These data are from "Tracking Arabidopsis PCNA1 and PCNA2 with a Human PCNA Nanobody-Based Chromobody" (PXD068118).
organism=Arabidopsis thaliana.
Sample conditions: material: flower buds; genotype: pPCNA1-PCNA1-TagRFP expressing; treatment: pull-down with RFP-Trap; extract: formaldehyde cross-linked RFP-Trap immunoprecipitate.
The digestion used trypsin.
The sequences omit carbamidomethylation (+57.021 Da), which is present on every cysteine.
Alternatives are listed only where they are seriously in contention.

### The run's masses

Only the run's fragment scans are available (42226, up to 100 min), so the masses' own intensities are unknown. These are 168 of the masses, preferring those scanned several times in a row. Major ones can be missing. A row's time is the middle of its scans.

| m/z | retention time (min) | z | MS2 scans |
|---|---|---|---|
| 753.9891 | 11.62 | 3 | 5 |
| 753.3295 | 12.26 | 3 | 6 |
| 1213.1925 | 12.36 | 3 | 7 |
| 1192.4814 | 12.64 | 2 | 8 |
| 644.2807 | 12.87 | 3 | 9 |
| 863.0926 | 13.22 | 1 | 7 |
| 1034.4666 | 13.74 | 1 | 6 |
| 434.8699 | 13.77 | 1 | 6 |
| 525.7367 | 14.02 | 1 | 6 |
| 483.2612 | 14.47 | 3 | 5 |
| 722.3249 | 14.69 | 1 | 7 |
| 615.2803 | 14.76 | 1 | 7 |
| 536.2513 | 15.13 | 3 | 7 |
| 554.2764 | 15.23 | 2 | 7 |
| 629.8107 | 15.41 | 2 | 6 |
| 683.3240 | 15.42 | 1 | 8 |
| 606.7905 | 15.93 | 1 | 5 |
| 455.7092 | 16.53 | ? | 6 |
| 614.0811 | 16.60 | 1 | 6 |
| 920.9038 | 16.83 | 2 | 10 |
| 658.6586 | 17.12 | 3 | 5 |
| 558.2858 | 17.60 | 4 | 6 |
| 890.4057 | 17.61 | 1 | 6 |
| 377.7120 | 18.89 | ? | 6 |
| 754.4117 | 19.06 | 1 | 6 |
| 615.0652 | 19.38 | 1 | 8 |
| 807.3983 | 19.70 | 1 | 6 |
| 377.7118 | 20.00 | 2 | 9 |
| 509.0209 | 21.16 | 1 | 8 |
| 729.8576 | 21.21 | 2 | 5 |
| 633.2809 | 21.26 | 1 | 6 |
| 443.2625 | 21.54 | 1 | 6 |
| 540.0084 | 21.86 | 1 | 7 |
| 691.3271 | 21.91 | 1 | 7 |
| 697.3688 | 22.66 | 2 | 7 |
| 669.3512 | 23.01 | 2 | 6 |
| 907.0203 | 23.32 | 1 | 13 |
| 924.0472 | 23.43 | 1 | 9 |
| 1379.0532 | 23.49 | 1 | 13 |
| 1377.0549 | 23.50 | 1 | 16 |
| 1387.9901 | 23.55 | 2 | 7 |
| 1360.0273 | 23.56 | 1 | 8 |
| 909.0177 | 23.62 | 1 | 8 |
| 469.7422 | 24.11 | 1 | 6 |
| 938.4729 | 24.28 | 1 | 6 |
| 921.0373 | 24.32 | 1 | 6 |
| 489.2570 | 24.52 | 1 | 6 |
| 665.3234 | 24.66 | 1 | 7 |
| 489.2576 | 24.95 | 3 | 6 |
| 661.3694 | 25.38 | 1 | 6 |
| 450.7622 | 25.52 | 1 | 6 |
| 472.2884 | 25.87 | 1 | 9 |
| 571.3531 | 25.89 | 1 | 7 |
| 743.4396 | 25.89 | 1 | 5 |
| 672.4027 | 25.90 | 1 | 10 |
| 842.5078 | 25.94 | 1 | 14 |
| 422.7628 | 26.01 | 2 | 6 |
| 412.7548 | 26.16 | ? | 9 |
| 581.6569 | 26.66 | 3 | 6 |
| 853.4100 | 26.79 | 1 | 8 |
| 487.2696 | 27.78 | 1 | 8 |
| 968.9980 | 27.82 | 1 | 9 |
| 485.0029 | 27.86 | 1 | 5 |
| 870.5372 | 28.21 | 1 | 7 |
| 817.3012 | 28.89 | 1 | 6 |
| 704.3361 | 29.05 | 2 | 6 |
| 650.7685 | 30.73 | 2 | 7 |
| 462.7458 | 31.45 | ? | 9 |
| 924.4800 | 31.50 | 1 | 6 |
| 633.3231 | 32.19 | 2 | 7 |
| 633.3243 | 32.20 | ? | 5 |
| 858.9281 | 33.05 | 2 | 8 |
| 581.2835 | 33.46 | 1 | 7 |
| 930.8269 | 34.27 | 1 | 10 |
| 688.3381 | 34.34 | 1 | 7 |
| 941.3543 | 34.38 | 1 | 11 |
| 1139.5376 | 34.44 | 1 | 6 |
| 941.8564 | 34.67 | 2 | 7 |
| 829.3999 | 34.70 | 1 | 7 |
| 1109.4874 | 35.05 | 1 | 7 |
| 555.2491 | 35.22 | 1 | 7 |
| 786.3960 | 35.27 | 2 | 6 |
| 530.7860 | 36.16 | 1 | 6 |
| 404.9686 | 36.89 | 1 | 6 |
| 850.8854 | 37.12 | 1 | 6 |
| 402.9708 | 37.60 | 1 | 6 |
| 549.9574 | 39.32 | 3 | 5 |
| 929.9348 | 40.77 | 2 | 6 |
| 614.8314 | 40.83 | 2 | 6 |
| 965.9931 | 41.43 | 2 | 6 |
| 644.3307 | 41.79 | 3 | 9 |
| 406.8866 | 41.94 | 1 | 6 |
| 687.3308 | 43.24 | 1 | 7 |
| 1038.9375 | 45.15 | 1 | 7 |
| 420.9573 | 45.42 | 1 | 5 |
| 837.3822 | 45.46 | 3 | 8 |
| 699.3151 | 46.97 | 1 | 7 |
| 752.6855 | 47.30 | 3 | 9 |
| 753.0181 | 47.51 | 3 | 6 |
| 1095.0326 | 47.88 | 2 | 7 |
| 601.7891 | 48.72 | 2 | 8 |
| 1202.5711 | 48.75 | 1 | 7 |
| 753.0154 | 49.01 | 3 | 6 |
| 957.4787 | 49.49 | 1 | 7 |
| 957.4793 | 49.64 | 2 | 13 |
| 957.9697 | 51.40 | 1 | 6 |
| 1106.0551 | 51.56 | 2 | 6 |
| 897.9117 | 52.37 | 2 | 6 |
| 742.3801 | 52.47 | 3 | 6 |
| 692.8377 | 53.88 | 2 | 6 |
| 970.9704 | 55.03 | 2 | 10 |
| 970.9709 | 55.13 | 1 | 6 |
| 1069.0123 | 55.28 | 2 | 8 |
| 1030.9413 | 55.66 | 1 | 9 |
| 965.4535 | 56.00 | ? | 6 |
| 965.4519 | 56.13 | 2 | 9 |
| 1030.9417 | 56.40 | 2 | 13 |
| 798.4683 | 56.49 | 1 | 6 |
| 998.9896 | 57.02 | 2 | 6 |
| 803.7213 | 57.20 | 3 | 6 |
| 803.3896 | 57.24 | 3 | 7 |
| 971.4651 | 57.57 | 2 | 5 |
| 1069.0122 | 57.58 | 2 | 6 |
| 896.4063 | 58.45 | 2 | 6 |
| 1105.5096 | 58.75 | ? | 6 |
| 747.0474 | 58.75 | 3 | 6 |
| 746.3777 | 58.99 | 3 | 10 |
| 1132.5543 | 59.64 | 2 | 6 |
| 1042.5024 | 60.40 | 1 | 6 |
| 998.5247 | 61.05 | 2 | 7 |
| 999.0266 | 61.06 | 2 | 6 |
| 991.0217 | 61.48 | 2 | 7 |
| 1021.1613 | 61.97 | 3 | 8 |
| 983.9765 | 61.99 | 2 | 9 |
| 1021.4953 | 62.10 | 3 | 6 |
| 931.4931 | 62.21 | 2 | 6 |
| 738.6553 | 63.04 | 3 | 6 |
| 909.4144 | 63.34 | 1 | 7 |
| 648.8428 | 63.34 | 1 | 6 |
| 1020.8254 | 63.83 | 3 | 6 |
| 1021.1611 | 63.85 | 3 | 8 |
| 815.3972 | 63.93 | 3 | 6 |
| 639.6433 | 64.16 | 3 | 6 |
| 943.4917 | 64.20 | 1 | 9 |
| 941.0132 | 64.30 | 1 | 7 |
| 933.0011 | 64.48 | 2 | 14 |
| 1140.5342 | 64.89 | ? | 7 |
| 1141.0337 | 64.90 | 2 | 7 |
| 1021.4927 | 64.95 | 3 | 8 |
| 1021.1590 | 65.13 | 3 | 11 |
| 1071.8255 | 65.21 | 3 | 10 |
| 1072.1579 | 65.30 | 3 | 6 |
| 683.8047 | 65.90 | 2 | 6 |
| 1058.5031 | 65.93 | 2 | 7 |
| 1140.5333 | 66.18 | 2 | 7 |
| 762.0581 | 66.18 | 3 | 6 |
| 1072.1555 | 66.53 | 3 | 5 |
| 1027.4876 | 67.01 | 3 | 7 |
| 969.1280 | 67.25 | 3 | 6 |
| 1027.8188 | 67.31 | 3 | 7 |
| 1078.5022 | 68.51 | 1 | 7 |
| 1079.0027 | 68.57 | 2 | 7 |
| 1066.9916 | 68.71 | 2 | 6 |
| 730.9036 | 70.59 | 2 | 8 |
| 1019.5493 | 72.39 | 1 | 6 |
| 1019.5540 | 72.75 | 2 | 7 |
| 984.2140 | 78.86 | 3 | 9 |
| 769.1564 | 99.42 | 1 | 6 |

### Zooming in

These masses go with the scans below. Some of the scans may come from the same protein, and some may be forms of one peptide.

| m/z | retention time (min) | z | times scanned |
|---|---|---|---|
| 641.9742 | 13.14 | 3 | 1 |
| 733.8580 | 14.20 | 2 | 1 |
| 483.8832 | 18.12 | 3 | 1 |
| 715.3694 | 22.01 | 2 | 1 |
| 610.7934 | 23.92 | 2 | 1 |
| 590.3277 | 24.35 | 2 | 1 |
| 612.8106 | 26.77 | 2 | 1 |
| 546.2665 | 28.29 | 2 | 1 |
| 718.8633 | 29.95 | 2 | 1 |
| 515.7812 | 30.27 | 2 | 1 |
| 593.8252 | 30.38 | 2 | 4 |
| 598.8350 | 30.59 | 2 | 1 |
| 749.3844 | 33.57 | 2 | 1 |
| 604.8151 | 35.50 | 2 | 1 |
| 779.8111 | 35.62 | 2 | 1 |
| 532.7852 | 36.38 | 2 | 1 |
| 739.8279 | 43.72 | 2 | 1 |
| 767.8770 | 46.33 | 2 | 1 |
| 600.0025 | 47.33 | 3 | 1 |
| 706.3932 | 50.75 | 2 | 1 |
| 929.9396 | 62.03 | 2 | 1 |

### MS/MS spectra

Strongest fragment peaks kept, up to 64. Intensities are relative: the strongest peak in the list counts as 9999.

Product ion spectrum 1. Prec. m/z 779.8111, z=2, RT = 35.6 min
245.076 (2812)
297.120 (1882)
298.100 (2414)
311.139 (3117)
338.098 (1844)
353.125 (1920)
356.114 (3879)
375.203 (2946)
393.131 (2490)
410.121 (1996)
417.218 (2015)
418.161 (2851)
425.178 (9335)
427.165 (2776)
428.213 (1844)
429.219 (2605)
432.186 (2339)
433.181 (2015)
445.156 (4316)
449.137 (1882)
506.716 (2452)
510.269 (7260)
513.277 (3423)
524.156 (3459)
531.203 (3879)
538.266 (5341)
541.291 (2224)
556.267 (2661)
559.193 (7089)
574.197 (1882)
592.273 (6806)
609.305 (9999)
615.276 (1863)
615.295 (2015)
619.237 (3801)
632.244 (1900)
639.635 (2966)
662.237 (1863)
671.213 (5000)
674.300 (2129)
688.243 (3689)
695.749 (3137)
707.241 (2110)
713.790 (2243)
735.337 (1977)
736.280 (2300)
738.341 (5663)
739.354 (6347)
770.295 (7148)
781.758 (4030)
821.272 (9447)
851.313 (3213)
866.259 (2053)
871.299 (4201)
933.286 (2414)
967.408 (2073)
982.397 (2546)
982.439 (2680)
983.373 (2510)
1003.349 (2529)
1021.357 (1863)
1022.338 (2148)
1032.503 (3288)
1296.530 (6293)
Interpretation: YFNIAENEGEEED
Est. probability: 0.99
Alternatives: n/a
From: Large ribosomal subunit protein eL22z (RPL22B, Q9M9W1)
Labelled peaks:
| m/z | ion |
|---|---|
| 245.076 | y_2-H2O |
| 311.139 | b_2 |
| 375.203 | int. FNI |
| 425.178 | b_3 |
| 428.213 | int. NIAE |
| 445.156 | int. EGEE |
| 510.269 | a_4 |
| 538.266 | b_4 |
| 592.273 | b_5-NH3 |
| 609.305 | b_5 |
| 707.241 | y_6 |
| 738.341 | b_6 |
| 821.272 | y_7 |
| 933.286 | y_8-NH3 |
| 1003.349 | y_9-H2O |
| 1021.357 | y_9 |
| 1296.530 | b_11 |

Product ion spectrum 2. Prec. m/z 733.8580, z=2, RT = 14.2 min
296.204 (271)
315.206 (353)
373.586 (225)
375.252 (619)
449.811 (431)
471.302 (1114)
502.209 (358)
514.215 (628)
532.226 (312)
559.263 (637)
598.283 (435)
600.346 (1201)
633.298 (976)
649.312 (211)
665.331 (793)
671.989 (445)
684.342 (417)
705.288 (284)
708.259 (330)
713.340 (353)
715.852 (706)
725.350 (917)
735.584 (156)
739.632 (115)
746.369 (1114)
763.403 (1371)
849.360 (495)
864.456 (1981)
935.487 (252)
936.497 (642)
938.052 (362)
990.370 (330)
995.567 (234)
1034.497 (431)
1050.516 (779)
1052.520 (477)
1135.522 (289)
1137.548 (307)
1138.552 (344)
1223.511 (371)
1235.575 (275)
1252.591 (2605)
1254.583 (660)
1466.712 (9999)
Interpretation: TLDSDATYEPAKR
Est. probability: 0.99
Alternatives: n/a
From: DNA ligase 1 (LIG1, Q42572)
Labelled peaks:
| m/z | ion |
|---|---|
| 471.302 | y_4 |
| 514.215 | b_5-H2O |
| 532.226 | b_5 |
| 600.346 | y_5 |
| 725.350 | p-NH3^2 |
| 746.369 | y_6-NH3 |
| 763.403 | y_6 |
| 849.360 | b_8-H2O |
| 864.456 | y_7 |
| 935.487 | y_8 |
| 1050.516 | y_9 |
| 1137.548 | y_10 |
| 1138.552 | y_10 iso1 |
| 1252.591 | y_11 |
| 1466.712 | p |

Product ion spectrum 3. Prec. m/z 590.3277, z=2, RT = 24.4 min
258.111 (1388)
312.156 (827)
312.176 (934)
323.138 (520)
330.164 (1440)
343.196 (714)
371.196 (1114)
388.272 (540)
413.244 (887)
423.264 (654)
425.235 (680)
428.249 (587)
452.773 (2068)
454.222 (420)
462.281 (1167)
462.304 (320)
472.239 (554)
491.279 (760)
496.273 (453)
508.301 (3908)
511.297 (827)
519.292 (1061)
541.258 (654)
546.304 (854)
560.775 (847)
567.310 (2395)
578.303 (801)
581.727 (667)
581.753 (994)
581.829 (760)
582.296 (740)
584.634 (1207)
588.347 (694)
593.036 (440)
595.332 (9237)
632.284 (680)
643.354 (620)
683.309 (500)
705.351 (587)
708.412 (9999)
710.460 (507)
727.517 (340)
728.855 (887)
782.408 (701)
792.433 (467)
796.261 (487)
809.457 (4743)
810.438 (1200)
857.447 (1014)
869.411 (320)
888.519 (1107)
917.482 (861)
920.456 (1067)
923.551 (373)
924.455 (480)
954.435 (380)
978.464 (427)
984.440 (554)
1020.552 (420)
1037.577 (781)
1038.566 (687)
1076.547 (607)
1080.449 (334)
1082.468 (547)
Interpretation: AADLTISPVHR
Est. probability: 0.99
Alternatives: n/a
From: DNA ligase 1 (LIG1, Q42572)
Labelled peaks:
| m/z | ion |
|---|---|
| 258.111 | b_3 |
| 312.156 | int. DLT-H2O |
| 312.176 | y_2 |
| 330.164 | int. DLT |
| 343.196 | a_4 |
| 371.196 | b_4 |
| 452.773 | y_8-H2O^2 |
| 454.222 | b_5-H2O |
| 472.239 | b_5 |
| 491.279 | y_4-NH3 |
| 508.301 | y_4 |
| 519.292 | y_9^2 |
| 546.304 | y_10-NH3^2 |
| 567.310 | b_6-H2O |
| 578.303 | y_5-NH3 |
| 595.332 | y_5 |
| 708.412 | y_6 |
| 792.433 | y_7-NH3 |
| 809.457 | y_7 |
| 1020.552 | y_9-NH3 |
| 1037.577 | y_9 |

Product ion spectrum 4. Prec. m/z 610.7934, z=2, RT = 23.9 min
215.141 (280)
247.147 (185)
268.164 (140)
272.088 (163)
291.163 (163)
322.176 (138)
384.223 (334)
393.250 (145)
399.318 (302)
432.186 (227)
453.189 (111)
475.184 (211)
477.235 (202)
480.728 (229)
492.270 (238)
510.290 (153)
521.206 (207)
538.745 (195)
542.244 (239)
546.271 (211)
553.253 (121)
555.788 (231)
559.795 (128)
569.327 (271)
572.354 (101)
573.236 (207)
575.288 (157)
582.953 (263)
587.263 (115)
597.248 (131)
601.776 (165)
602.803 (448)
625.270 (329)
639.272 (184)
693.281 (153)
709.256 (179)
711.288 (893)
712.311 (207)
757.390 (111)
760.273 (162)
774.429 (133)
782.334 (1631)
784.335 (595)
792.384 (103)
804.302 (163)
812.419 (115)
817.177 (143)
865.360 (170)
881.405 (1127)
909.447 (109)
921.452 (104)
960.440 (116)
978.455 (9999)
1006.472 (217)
Interpretation: EIPVASMDSSGK
Est. probability: 0.99
Alternatives: n/a
From: Coatomer subunit beta'-3 (At3g15980, Q8L828)
Labelled peaks:
| m/z | ion |
|---|---|
| 215.141 | a_2 |
| 268.164 | int. PVA |
| 291.163 | y_3 |
| 322.176 | b_3-H2O |
| 480.728 | y_10-H2O^2 |
| 510.290 | b_5 |
| 546.271 | y_11^2 |
| 693.281 | y_7-H2O |
| 711.288 | y_7 |
| 782.334 | y_8 |
| 881.405 | y_9 |
| 960.440 | y_10-H2O |
| 978.455 | y_10 |

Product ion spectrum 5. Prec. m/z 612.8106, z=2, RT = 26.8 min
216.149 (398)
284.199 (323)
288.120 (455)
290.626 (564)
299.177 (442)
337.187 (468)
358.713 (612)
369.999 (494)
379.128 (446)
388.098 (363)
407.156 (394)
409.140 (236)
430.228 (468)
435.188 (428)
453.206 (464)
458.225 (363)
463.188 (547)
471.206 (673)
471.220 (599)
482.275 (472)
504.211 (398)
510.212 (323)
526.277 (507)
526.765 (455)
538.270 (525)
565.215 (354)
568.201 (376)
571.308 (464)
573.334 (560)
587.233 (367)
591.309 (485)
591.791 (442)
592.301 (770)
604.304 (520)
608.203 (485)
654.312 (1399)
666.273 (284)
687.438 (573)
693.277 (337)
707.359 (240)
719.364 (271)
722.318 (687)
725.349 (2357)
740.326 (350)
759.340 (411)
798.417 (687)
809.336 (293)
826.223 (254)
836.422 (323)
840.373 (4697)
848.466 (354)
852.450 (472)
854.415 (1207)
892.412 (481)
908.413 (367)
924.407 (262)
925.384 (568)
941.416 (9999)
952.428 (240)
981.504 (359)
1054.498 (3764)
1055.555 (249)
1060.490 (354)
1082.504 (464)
Interpretation: GIITDATNYEK
Est. probability: 0.99
Alternatives: n/a
From: 4-coumarate--CoA ligase-like 1 (4CLL1, Q9LQ12)
Labelled peaks:
| m/z | ion |
|---|---|
| 284.199 | b_3 |
| 288.120 | int. TDA |
| 407.156 | int. NYE |
| 471.220 | y_8^2 |
| 571.308 | b_6 |
| 604.304 | p-NH3^2 |
| 654.312 | y_5 |
| 725.349 | y_6 |
| 840.373 | y_7 |
| 924.407 | y_8-NH3 |
| 941.416 | y_8 |
| 1054.498 | y_9 |
| 1060.490 | b_10-H2O |

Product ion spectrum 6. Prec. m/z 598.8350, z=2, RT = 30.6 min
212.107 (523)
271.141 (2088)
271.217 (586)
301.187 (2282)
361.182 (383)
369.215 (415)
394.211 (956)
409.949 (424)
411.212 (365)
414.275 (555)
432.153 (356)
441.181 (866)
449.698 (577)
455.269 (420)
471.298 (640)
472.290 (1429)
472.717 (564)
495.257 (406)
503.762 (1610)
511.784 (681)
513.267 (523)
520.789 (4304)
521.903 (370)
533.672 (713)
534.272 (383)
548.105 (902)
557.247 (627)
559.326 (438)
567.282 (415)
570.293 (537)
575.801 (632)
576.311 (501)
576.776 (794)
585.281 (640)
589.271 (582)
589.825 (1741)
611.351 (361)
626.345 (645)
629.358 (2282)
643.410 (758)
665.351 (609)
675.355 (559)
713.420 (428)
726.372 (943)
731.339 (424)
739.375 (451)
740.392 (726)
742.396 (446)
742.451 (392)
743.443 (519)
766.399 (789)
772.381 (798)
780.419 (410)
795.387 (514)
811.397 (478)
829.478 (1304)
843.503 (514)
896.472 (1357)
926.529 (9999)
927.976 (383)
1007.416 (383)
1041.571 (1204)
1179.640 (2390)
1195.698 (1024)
Interpretation: GVNPSLASGLPGK
Est. probability: 0.99
Alternatives: n/a
From: Non-specific lipid-transfer protein 4 (LTP4, Q9LLR6)
Labelled peaks:
| m/z | ion |
|---|---|
| 271.141 | b_3 |
| 301.187 | y_3 |
| 369.215 | int. PSLA |
| 414.275 | y_4 |
| 471.298 | y_5 |
| 511.784 | y_11-H2O^2 |
| 513.267 | int. PSLASG |
| 520.789 | y_11^2 |
| 589.825 | p-H2O^2 |
| 611.351 | y_7-H2O |
| 629.358 | y_7 |
| 726.372 | b_8 |
| 742.451 | y_8 |
| 829.478 | y_9 |
| 896.472 | b_10 |
| 926.529 | y_10 |

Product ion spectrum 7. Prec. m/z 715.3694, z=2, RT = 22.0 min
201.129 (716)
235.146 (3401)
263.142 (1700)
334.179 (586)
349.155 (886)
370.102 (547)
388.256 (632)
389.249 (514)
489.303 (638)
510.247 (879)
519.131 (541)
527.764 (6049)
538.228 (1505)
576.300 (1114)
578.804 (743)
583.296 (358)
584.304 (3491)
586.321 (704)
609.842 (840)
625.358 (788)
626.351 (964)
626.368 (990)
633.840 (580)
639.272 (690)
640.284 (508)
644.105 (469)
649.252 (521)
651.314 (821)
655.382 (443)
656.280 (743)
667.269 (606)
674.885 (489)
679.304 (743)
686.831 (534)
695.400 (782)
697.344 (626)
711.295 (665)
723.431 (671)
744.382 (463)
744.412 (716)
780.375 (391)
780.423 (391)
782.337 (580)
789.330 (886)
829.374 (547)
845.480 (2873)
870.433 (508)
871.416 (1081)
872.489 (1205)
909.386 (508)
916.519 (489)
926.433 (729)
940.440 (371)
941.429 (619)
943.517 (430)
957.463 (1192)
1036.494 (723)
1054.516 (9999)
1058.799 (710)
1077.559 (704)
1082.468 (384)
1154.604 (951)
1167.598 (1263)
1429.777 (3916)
Interpretation: YVLPSEDHTIQK
Est. probability: 0.99
Alternatives: n/a
From: Coatomer subunit beta-1 (At4g31480, Q9SV21) (or a close relative)
Labelled peaks:
| m/z | ion |
|---|---|
| 235.146 | a_2 |
| 263.142 | b_2 |
| 388.256 | y_3 |
| 489.303 | y_4 |
| 527.764 | y_9^2 |
| 584.304 | y_10^2 |
| 626.368 | y_5 |
| 633.840 | y_11^2 |
| 667.269 | int. PSEDHT |
| 870.433 | y_7 |
| 940.440 | y_8-NH3 |
| 941.429 | b_8 |
| 957.463 | y_8 |
| 1036.494 | y_9-H2O |
| 1054.516 | y_9 |
| 1167.598 | y_10 |

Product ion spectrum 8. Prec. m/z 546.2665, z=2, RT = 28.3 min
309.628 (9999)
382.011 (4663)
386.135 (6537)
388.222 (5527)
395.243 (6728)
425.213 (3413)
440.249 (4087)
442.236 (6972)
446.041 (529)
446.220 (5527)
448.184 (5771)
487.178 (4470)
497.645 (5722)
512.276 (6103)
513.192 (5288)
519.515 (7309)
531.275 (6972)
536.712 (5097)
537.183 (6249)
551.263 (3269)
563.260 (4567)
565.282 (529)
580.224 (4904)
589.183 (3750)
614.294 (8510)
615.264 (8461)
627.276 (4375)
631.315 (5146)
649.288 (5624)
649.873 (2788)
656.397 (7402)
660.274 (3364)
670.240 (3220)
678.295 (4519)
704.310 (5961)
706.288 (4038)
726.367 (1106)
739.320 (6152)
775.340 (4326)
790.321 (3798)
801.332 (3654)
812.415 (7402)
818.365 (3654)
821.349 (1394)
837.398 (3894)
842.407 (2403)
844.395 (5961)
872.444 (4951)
Interpretation: no peptide assigned

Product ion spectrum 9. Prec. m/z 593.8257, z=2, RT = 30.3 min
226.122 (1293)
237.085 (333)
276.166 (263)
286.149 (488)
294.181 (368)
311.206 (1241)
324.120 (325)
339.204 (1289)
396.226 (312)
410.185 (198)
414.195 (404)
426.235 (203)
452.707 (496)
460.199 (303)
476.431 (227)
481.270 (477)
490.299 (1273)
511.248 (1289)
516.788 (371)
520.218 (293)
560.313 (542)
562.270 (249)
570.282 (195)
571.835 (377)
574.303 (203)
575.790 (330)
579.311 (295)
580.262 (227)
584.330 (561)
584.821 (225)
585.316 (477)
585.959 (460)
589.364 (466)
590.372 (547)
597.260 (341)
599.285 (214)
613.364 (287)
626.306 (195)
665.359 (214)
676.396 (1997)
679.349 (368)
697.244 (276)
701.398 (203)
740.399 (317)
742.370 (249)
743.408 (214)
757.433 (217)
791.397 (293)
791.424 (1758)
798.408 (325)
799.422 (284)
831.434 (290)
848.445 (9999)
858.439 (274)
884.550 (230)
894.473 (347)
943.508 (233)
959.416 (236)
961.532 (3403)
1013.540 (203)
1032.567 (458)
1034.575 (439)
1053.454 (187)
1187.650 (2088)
Interpretation: [Delta:H(2)C(2)]-AGALGDSVTITR
Est. probability: 0.90
Alternatives: n/a
From: Large ribosomal subunit protein eL22z (RPL22B, Q9M9W1)
Labelled peaks:
| m/z | ion |
|---|---|
| 226.122 | b_3 |
| 276.166 | y_2 |
| 311.206 | a_4 |
| 339.204 | b_4 |
| 396.226 | b_5 |
| 481.270 | y_9^2 |
| 490.299 | y_4 |
| 511.248 | b_6 |
| 516.788 | y_10^2 |
| 580.262 | b_7-H2O |
| 584.821 | p-H2O^2 |
| 585.316 | p-NH3^2 |
| 589.364 | y_5 |
| 676.396 | y_6 |
| 679.349 | b_8-H2O |
| 791.424 | y_7 |
| 798.408 | b_9 |
| 831.434 | y_8-NH3 |
| 848.445 | y_8 |
| 943.508 | y_9-H2O |
| 961.532 | y_9 |
| 1032.567 | y_10 |

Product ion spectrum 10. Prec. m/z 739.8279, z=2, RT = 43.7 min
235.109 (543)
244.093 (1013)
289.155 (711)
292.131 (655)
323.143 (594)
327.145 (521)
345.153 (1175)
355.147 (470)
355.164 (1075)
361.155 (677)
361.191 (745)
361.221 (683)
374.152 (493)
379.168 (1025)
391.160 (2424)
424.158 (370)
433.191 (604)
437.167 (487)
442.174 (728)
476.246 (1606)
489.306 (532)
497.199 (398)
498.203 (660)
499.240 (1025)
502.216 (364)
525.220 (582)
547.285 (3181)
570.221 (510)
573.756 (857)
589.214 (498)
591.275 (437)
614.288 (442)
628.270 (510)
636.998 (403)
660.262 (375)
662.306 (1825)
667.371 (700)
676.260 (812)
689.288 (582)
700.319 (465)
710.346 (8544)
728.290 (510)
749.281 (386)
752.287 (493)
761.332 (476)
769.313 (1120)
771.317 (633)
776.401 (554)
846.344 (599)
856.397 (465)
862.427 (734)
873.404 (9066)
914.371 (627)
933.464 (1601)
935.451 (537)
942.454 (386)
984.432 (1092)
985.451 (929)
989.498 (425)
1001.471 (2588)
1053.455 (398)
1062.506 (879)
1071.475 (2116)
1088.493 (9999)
Interpretation: none found

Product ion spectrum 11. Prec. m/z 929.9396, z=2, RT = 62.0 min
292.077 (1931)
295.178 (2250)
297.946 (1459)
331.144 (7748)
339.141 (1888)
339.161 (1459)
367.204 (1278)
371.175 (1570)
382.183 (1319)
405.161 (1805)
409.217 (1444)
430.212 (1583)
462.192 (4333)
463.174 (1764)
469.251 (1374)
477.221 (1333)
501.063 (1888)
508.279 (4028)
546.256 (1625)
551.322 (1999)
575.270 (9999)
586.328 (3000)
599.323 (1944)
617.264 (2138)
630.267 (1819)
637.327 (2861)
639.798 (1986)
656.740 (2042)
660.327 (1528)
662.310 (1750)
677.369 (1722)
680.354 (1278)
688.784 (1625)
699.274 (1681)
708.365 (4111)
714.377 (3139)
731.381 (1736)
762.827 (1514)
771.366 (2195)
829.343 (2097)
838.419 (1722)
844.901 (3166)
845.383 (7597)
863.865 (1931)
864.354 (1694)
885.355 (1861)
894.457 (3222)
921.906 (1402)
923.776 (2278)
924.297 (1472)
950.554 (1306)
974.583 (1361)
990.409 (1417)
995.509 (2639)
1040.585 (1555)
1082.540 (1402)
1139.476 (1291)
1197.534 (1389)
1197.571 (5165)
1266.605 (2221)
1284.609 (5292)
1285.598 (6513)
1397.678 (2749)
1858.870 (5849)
Interpretation: AVCMISN[Deamidated]STSVAEVFSR
Est. probability: 0.99
Alternatives: n/a
From: Tubulin alpha-2 chain (TUBA2, B9DGT7) (or a close relative)
Labelled peaks:
| m/z | ion |
|---|---|
| 331.144 | b_3 |
| 405.161 | int. CMI |
| 409.217 | y_3 |
| 462.192 | b_4 |
| 508.279 | y_4 |
| 575.270 | b_5 |
| 637.327 | y_5 |
| 662.310 | b_6 |
| 708.365 | y_6 |
| 844.901 | y_15^2 |
| 864.354 | b_8 |
| 894.457 | y_8 |
| 995.509 | y_9 |
| 1082.540 | y_10 |
| 1197.571 | y_11 |
| 1266.605 | y_12-H2O |
| 1284.609 | y_12 |
| 1397.678 | y_13 |
| 1858.870 | p |

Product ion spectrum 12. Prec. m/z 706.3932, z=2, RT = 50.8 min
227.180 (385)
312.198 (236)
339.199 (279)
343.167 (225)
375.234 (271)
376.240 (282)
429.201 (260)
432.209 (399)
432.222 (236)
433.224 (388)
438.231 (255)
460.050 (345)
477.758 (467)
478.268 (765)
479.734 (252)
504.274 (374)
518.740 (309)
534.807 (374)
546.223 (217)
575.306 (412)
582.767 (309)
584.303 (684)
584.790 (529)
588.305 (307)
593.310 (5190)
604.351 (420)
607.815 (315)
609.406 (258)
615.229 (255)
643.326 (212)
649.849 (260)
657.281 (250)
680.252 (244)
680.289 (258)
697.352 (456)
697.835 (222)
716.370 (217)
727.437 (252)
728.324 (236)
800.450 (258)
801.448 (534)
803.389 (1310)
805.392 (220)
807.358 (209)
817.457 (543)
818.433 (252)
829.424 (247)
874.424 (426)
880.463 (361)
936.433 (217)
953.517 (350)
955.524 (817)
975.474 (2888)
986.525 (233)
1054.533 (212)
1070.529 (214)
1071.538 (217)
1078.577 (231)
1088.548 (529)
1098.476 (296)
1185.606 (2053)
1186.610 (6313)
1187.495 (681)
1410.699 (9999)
Interpretation: LIPLTAEELEQR
Est. probability: 0.99
Alternatives: n/a
From: hypothetical protein (AT9943_LOCUS19033, A0A7G2F853)
Labelled peaks:
| m/z | ion |
|---|---|
| 429.201 | y_7-NH3^2 |
| 432.222 | y_3 |
| 479.734 | y_8-NH3^2 |
| 584.303 | y_10-H2O^2 |
| 584.790 | y_10-NH3^2 |
| 593.310 | y_10^2 |
| 609.406 | b_6 |
| 649.849 | y_11^2 |
| 803.389 | y_6 |
| 874.424 | y_7 |
| 975.474 | y_8 |
| 1070.529 | y_9-H2O |
| 1071.538 | y_9-NH3 |
| 1088.548 | y_9 |
| 1185.606 | y_10 |

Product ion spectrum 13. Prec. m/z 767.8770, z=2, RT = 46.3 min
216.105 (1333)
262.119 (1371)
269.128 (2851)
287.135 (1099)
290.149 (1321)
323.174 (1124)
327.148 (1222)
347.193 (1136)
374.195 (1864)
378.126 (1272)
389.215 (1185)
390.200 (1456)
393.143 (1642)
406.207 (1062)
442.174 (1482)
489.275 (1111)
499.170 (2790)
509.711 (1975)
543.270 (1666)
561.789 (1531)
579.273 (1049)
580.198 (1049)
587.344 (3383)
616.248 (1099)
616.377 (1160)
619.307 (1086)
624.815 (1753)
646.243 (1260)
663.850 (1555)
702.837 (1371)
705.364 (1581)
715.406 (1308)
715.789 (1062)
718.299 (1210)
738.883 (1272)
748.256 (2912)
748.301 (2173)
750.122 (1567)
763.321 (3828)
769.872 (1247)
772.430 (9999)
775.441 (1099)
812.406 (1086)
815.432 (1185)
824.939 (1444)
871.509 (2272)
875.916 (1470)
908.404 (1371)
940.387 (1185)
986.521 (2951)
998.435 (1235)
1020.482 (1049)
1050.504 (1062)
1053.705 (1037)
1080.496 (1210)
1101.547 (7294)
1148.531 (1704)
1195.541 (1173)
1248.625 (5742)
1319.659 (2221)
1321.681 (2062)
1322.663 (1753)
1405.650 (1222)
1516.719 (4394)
Interpretation: NTAFDDVGQVVVDR
Est. probability: 0.99
Alternatives: n/a
From: Polygalacturonase QRT3 (QRT3, O49432)
Labelled peaks:
| m/z | ion |
|---|---|
| 269.128 | b_3-H2O |
| 287.135 | b_3 |
| 290.149 | y_2 |
| 389.215 | y_3 |
| 587.344 | y_5 |
| 624.815 | y_11^2 |
| 646.243 | b_6-H2O |
| 715.406 | y_6 |
| 763.321 | b_7 |
| 772.430 | y_7 |
| 871.509 | y_8 |
| 986.521 | y_9 |
| 1101.547 | y_10 |
| 1248.625 | y_11 |
| 1319.659 | y_12 |

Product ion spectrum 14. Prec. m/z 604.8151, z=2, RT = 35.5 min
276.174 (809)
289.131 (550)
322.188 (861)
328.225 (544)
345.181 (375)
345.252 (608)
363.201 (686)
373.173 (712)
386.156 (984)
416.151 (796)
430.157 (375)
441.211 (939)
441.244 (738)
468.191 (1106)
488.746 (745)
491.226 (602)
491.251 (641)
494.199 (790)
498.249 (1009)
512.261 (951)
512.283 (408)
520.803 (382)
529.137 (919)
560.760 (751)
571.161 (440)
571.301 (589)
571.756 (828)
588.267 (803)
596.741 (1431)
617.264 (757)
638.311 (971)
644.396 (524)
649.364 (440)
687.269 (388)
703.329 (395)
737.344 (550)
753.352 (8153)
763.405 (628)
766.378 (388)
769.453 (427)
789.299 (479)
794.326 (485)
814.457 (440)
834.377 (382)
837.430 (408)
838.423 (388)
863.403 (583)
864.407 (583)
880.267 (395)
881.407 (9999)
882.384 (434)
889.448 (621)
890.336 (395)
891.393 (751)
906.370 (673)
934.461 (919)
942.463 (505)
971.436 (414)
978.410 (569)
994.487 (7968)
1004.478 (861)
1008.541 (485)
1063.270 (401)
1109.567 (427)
Interpretation: TIIQDFQSTR
Est. probability: 0.99
Alternatives: n/a
From: Subtilisin-like protease SBT3.13 (SBT3.13, Q8GUK4)
Labelled peaks:
| m/z | ion |
|---|---|
| 328.225 | b_3 |
| 363.201 | y_3 |
| 441.211 | y_7^2 |
| 488.746 | y_8-H2O^2 |
| 491.251 | y_4 |
| 571.301 | b_5 |
| 753.352 | y_6 |
| 863.403 | y_7-H2O |
| 864.407 | y_7-H2O iso1 |
| 881.407 | y_7 |
| 994.487 | y_8 |

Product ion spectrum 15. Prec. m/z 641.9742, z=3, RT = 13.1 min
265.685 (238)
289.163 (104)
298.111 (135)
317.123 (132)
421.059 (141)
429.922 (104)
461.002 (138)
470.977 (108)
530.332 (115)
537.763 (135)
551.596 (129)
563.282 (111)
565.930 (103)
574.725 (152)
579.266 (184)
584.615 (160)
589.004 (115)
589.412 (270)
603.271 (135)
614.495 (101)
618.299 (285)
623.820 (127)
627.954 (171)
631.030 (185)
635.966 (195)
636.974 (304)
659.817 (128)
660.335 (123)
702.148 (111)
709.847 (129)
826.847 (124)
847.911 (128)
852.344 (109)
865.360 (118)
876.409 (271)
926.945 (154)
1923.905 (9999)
Interpretation: ATGEFTKDENDAN[Deamidated]KLNR
Est. probability: 0.50
Alternatives: ATGEFTKDEN[Deamidated]DANKLNR (confidence 0.30)
From: Coatomer subunit beta-1 (At4g31480, Q9SV21) (or a close relative)
Labelled peaks for the first candidate:
| m/z | ion |
|---|---|
| 289.163 | y_2 |
| 530.332 | y_4 |
| 537.763 | y_9^2 |
| 584.615 | y_15^3 |
| 618.299 | y_16^3 |
| 635.966 | p-H2O^3 |
| 709.847 | y_12^2 |
| 847.911 | y_14^2 |
| 876.409 | y_15^2 |
| 926.945 | y_16^2 |
| 1923.905 | p |

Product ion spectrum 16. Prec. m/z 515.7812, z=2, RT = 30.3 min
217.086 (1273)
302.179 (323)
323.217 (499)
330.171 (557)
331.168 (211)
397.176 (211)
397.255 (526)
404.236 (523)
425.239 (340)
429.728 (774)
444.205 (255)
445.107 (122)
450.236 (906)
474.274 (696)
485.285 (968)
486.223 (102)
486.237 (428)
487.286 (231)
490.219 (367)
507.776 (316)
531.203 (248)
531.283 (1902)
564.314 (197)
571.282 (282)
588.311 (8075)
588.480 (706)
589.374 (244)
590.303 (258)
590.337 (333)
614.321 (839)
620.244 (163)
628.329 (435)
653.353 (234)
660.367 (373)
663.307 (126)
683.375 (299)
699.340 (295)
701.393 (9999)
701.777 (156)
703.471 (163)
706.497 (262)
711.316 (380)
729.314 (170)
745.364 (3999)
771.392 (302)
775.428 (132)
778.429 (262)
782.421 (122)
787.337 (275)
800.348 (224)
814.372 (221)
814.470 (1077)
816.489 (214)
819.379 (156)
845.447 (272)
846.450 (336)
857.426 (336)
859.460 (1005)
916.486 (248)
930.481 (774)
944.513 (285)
Interpretation: SEILGGAIDR
Est. probability: 0.99
Alternatives: n/a
From: Casein kinase II subunit beta-3 (CKB3, O81275) (or a close relative)
Labelled peaks:
| m/z | ion |
|---|---|
| 217.086 | b_2 |
| 330.171 | b_3 |
| 425.239 | b_4-H2O |
| 474.274 | y_4 |
| 531.283 | y_5 |
| 571.282 | y_6-NH3 |
| 588.311 | y_6 |
| 628.329 | b_7 |
| 683.375 | y_7-H2O |
| 701.393 | y_7 |
| 814.470 | y_8 |

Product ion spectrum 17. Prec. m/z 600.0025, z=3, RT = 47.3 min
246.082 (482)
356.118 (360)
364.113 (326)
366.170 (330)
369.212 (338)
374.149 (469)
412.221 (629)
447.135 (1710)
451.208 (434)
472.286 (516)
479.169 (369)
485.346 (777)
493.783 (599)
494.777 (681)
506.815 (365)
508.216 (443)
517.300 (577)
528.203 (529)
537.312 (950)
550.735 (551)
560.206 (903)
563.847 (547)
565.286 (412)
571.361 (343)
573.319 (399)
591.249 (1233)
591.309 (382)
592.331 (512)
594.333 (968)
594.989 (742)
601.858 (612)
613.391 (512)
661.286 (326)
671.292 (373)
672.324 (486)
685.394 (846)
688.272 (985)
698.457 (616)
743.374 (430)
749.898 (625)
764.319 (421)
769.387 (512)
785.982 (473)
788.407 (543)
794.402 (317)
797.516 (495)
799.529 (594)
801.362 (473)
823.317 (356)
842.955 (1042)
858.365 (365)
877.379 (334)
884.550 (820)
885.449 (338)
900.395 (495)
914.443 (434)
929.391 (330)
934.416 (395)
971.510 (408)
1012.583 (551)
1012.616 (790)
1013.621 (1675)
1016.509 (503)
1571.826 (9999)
Interpretation: IIN[Deamidated]SDEIQSVVNPIKK
Est. probability: 0.80
Alternatives: n/a
From: Large ribosomal subunit protein uL4z (RPL4A, Q9SF40), if the peptide is right
Labelled peaks:
| m/z | ion |
|---|---|
| 447.135 | int. N[Deamidated]SDE |
| 485.346 | y_4 |
| 506.815 | y_9^2 |
| 594.333 | p-NH3^3 |
| 685.394 | y_12^2 |
| 698.457 | y_6 |
| 797.516 | y_7 |
| 842.955 | y_15^2 |
| 884.550 | y_8 |
| 914.443 | b_8 |
| 1012.616 | y_9 |
| 1571.826 | y_14 |

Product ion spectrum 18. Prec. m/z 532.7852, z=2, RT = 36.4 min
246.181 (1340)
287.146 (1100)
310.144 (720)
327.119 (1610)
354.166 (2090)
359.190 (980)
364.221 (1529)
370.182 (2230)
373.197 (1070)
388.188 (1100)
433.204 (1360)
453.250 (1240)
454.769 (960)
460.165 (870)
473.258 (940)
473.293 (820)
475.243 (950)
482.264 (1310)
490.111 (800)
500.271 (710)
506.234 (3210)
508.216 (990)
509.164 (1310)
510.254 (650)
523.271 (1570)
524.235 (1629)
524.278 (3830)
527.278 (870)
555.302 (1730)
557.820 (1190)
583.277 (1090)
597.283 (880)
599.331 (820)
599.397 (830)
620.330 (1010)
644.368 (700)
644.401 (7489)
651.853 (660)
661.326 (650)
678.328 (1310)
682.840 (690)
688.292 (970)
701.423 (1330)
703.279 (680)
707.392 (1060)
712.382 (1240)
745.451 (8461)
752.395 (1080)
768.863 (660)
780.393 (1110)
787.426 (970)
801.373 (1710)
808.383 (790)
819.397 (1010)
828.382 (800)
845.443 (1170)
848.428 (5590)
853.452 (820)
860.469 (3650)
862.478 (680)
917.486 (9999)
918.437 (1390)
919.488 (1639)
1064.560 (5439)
Interpretation: FGDTN[Deamidated]GILVK
Est. probability: 0.95
Alternatives: n/a
From: Polygalacturonase QRT3 (QRT3, O49432)
Labelled peaks:
| m/z | ion |
|---|---|
| 246.181 | y_2 |
| 364.221 | y_7-H2O^2 |
| 524.278 | p-NH3^2 |
| 644.401 | y_6 |
| 688.292 | b_7-H2O |
| 745.451 | y_7 |
| 801.373 | b_8-H2O |
| 819.397 | b_8 |
| 860.469 | y_8 |
| 917.486 | y_9 |
| 1064.560 | p |

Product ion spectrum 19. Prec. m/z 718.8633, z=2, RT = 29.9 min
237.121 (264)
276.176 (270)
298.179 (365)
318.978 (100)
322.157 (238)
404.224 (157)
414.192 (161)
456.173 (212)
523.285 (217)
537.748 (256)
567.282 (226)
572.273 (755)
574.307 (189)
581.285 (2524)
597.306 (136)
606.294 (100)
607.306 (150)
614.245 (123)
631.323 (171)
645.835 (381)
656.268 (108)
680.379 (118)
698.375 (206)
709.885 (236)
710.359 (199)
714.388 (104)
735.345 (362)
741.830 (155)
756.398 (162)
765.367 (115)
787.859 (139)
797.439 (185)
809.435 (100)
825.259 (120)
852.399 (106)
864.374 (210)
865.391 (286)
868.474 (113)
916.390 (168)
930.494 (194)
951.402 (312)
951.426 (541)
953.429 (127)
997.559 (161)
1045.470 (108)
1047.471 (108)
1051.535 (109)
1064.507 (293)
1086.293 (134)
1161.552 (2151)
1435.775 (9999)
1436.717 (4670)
Interpretation: FKPLSEEVMSNR
Est. probability: 0.99
Alternatives: n/a
From: Replication factor C subunit 4 (RFC4, Q93ZX1)
Labelled peaks:
| m/z | ion |
|---|---|
| 276.176 | b_2 |
| 298.179 | int. PLS |
| 572.273 | y_10-H2O^2 |
| 581.285 | y_10^2 |
| 606.294 | y_5 |
| 710.359 | p-NH3^2 |
| 735.345 | y_6 |
| 864.374 | y_7 |
| 930.494 | b_8 |
| 951.426 | y_8 |
| 1047.471 | y_9-NH3 |
| 1064.507 | y_9 |
| 1161.552 | y_10 |
| 1436.717 | p |

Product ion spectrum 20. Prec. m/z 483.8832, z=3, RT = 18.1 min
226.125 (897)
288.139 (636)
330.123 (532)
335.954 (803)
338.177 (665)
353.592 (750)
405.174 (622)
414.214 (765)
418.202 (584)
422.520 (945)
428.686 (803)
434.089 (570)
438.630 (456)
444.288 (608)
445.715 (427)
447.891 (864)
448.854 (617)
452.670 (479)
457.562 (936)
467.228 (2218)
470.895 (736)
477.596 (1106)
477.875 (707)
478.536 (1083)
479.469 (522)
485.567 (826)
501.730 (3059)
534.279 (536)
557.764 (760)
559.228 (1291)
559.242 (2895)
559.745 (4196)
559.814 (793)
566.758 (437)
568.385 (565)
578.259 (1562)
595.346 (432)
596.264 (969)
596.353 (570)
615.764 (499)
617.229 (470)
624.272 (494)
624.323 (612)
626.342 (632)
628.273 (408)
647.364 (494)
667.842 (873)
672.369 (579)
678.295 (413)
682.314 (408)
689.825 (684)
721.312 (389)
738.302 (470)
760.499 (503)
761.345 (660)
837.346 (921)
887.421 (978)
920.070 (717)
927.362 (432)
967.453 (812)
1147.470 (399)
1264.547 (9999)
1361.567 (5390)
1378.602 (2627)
Interpretation: ANFN[Deamidated]DKYEEYR
Est. probability: 0.95
Alternatives: n/a
From: Large ribosomal subunit protein eL8z (RPL7AA, P49692) (or a close relative)
Labelled peaks:
| m/z | ion |
|---|---|
| 338.177 | y_2 |
| 467.228 | y_3 |
| 477.875 | p-H2O^3 |
| 501.730 | y_7^2 |
| 559.242 | y_8^2 |
| 578.259 | y_4-H2O |
| 596.264 | y_4 |
| 624.272 | y_9-NH3^2 |
| 837.346 | b_7-NH3 |
| 887.421 | y_6 |
| 1264.547 | y_9 |
| 1361.567 | y_10-NH3 |
| 1378.602 | y_10 |

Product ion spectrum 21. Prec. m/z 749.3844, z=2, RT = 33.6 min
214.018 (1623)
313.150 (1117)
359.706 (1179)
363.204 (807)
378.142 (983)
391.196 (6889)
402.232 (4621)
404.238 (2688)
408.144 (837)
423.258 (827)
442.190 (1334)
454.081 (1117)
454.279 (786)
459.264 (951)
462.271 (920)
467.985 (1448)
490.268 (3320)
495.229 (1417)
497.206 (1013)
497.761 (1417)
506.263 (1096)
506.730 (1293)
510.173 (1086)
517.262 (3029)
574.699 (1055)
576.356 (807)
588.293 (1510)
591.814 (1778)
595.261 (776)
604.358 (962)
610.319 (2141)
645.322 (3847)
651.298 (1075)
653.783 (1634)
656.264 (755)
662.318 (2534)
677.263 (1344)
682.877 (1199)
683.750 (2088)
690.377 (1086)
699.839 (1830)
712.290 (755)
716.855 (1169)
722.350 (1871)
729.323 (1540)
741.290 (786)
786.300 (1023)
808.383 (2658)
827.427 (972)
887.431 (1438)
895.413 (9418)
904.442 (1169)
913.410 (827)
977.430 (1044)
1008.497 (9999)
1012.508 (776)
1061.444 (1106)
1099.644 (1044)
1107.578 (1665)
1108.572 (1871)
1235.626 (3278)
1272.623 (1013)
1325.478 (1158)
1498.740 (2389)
Interpretation: VYQVISYGADPTGK
Est. probability: 0.99
Alternatives: n/a
From: Polygalacturonase QRT3 (QRT3, O49432)
Labelled peaks:
| m/z | ion |
|---|---|
| 363.204 | a_3 |
| 391.196 | b_3 |
| 402.232 | y_4 |
| 462.271 | a_4 |
| 490.268 | b_4 |
| 517.262 | y_5 |
| 588.293 | y_6 |
| 645.322 | y_7 |
| 690.377 | b_6 |
| 699.839 | y_13^2 |
| 808.383 | y_8 |
| 895.413 | y_9 |
| 1008.497 | y_10 |
| 1107.578 | y_11 |
| 1108.572 | y_11 iso1 |
| 1235.626 | y_12 |

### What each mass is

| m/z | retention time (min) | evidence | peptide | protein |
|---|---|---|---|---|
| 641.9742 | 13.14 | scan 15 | ATGEFTKDENDAN[Deamidated]KLNR (site uncertain) | At4g31480 (or a close relative) |
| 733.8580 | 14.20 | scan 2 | TLDSDATYEPAKR | LIG1 |
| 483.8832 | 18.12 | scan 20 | ANFN[Deamidated]DKYEEYR | RPL7AA (or a close relative) |
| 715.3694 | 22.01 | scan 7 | YVLPSEDHTIQK | At4g31480 (or a close relative) |
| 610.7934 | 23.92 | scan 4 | EIPVASMDSSGK | At3g15980 |
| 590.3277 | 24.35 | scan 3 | AADLTISPVHR | LIG1 |
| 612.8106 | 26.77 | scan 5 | GIITDATNYEK | 4CLL1 |
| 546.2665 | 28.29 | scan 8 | unknown | - |
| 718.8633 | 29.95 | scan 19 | FKPLSEEVMSNR | RFC4 |
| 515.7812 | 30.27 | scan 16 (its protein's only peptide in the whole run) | SEILGGAIDR | CKB3 (or a close relative) (rests on one peptide) |
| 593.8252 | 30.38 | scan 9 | [Delta:H(2)C(2)]-AGALGDSVTITR | RPL22B |
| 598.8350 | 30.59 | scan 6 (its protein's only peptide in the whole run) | GVNPSLASGLPGK | LTP4 (rests on one peptide) |
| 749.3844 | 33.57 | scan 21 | VYQVISYGADPTGK | QRT3 |
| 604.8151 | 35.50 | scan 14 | TIIQDFQSTR | SBT3.13 |
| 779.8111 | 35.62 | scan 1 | YFNIAENEGEEED | RPL22B |
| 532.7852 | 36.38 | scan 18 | FGDTN[Deamidated]GILVK | QRT3 |
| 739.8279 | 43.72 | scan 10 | unknown | - |
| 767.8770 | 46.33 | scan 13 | NTAFDDVGQVVVDR | QRT3 |
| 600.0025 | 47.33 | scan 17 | IIN[Deamidated]SDEIQSVVNPIKK (uncertain) | RPL4A, if the peptide is right |
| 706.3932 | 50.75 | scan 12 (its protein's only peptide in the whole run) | LIPLTAEELEQR | hypothetical protein (A0A7G2F853) (rests on one peptide) |
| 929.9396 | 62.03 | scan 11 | AVCMISN[Deamidated]STSVAEVFSR | TUBA2 (or a close relative) |

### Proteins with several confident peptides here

- Scans 1 and 9: 2 peptides of Large ribosomal subunit protein eL22z (RPL22B, Q9M9W1). These scans cover residues 50-61 and 112-124 of its 124 residues.
- Scans 2 and 3: 2 peptides of DNA ligase 1 (LIG1, Q42572). These scans cover residues 602-614 and 722-732 of its 790 residues.
- Scans 7 and 15: 2 peptides of Coatomer subunit beta-1 (At4g31480, Q9SV21). These scans cover residues 61-72 and 700-716 of its 948 residues. Each could also come from a close relative.
- Scans 13, 18 and 21: 3 peptides of Polygalacturonase QRT3 (QRT3, O49432). These scans cover residues 75-88, 216-225 and 382-395 of its 481 residues.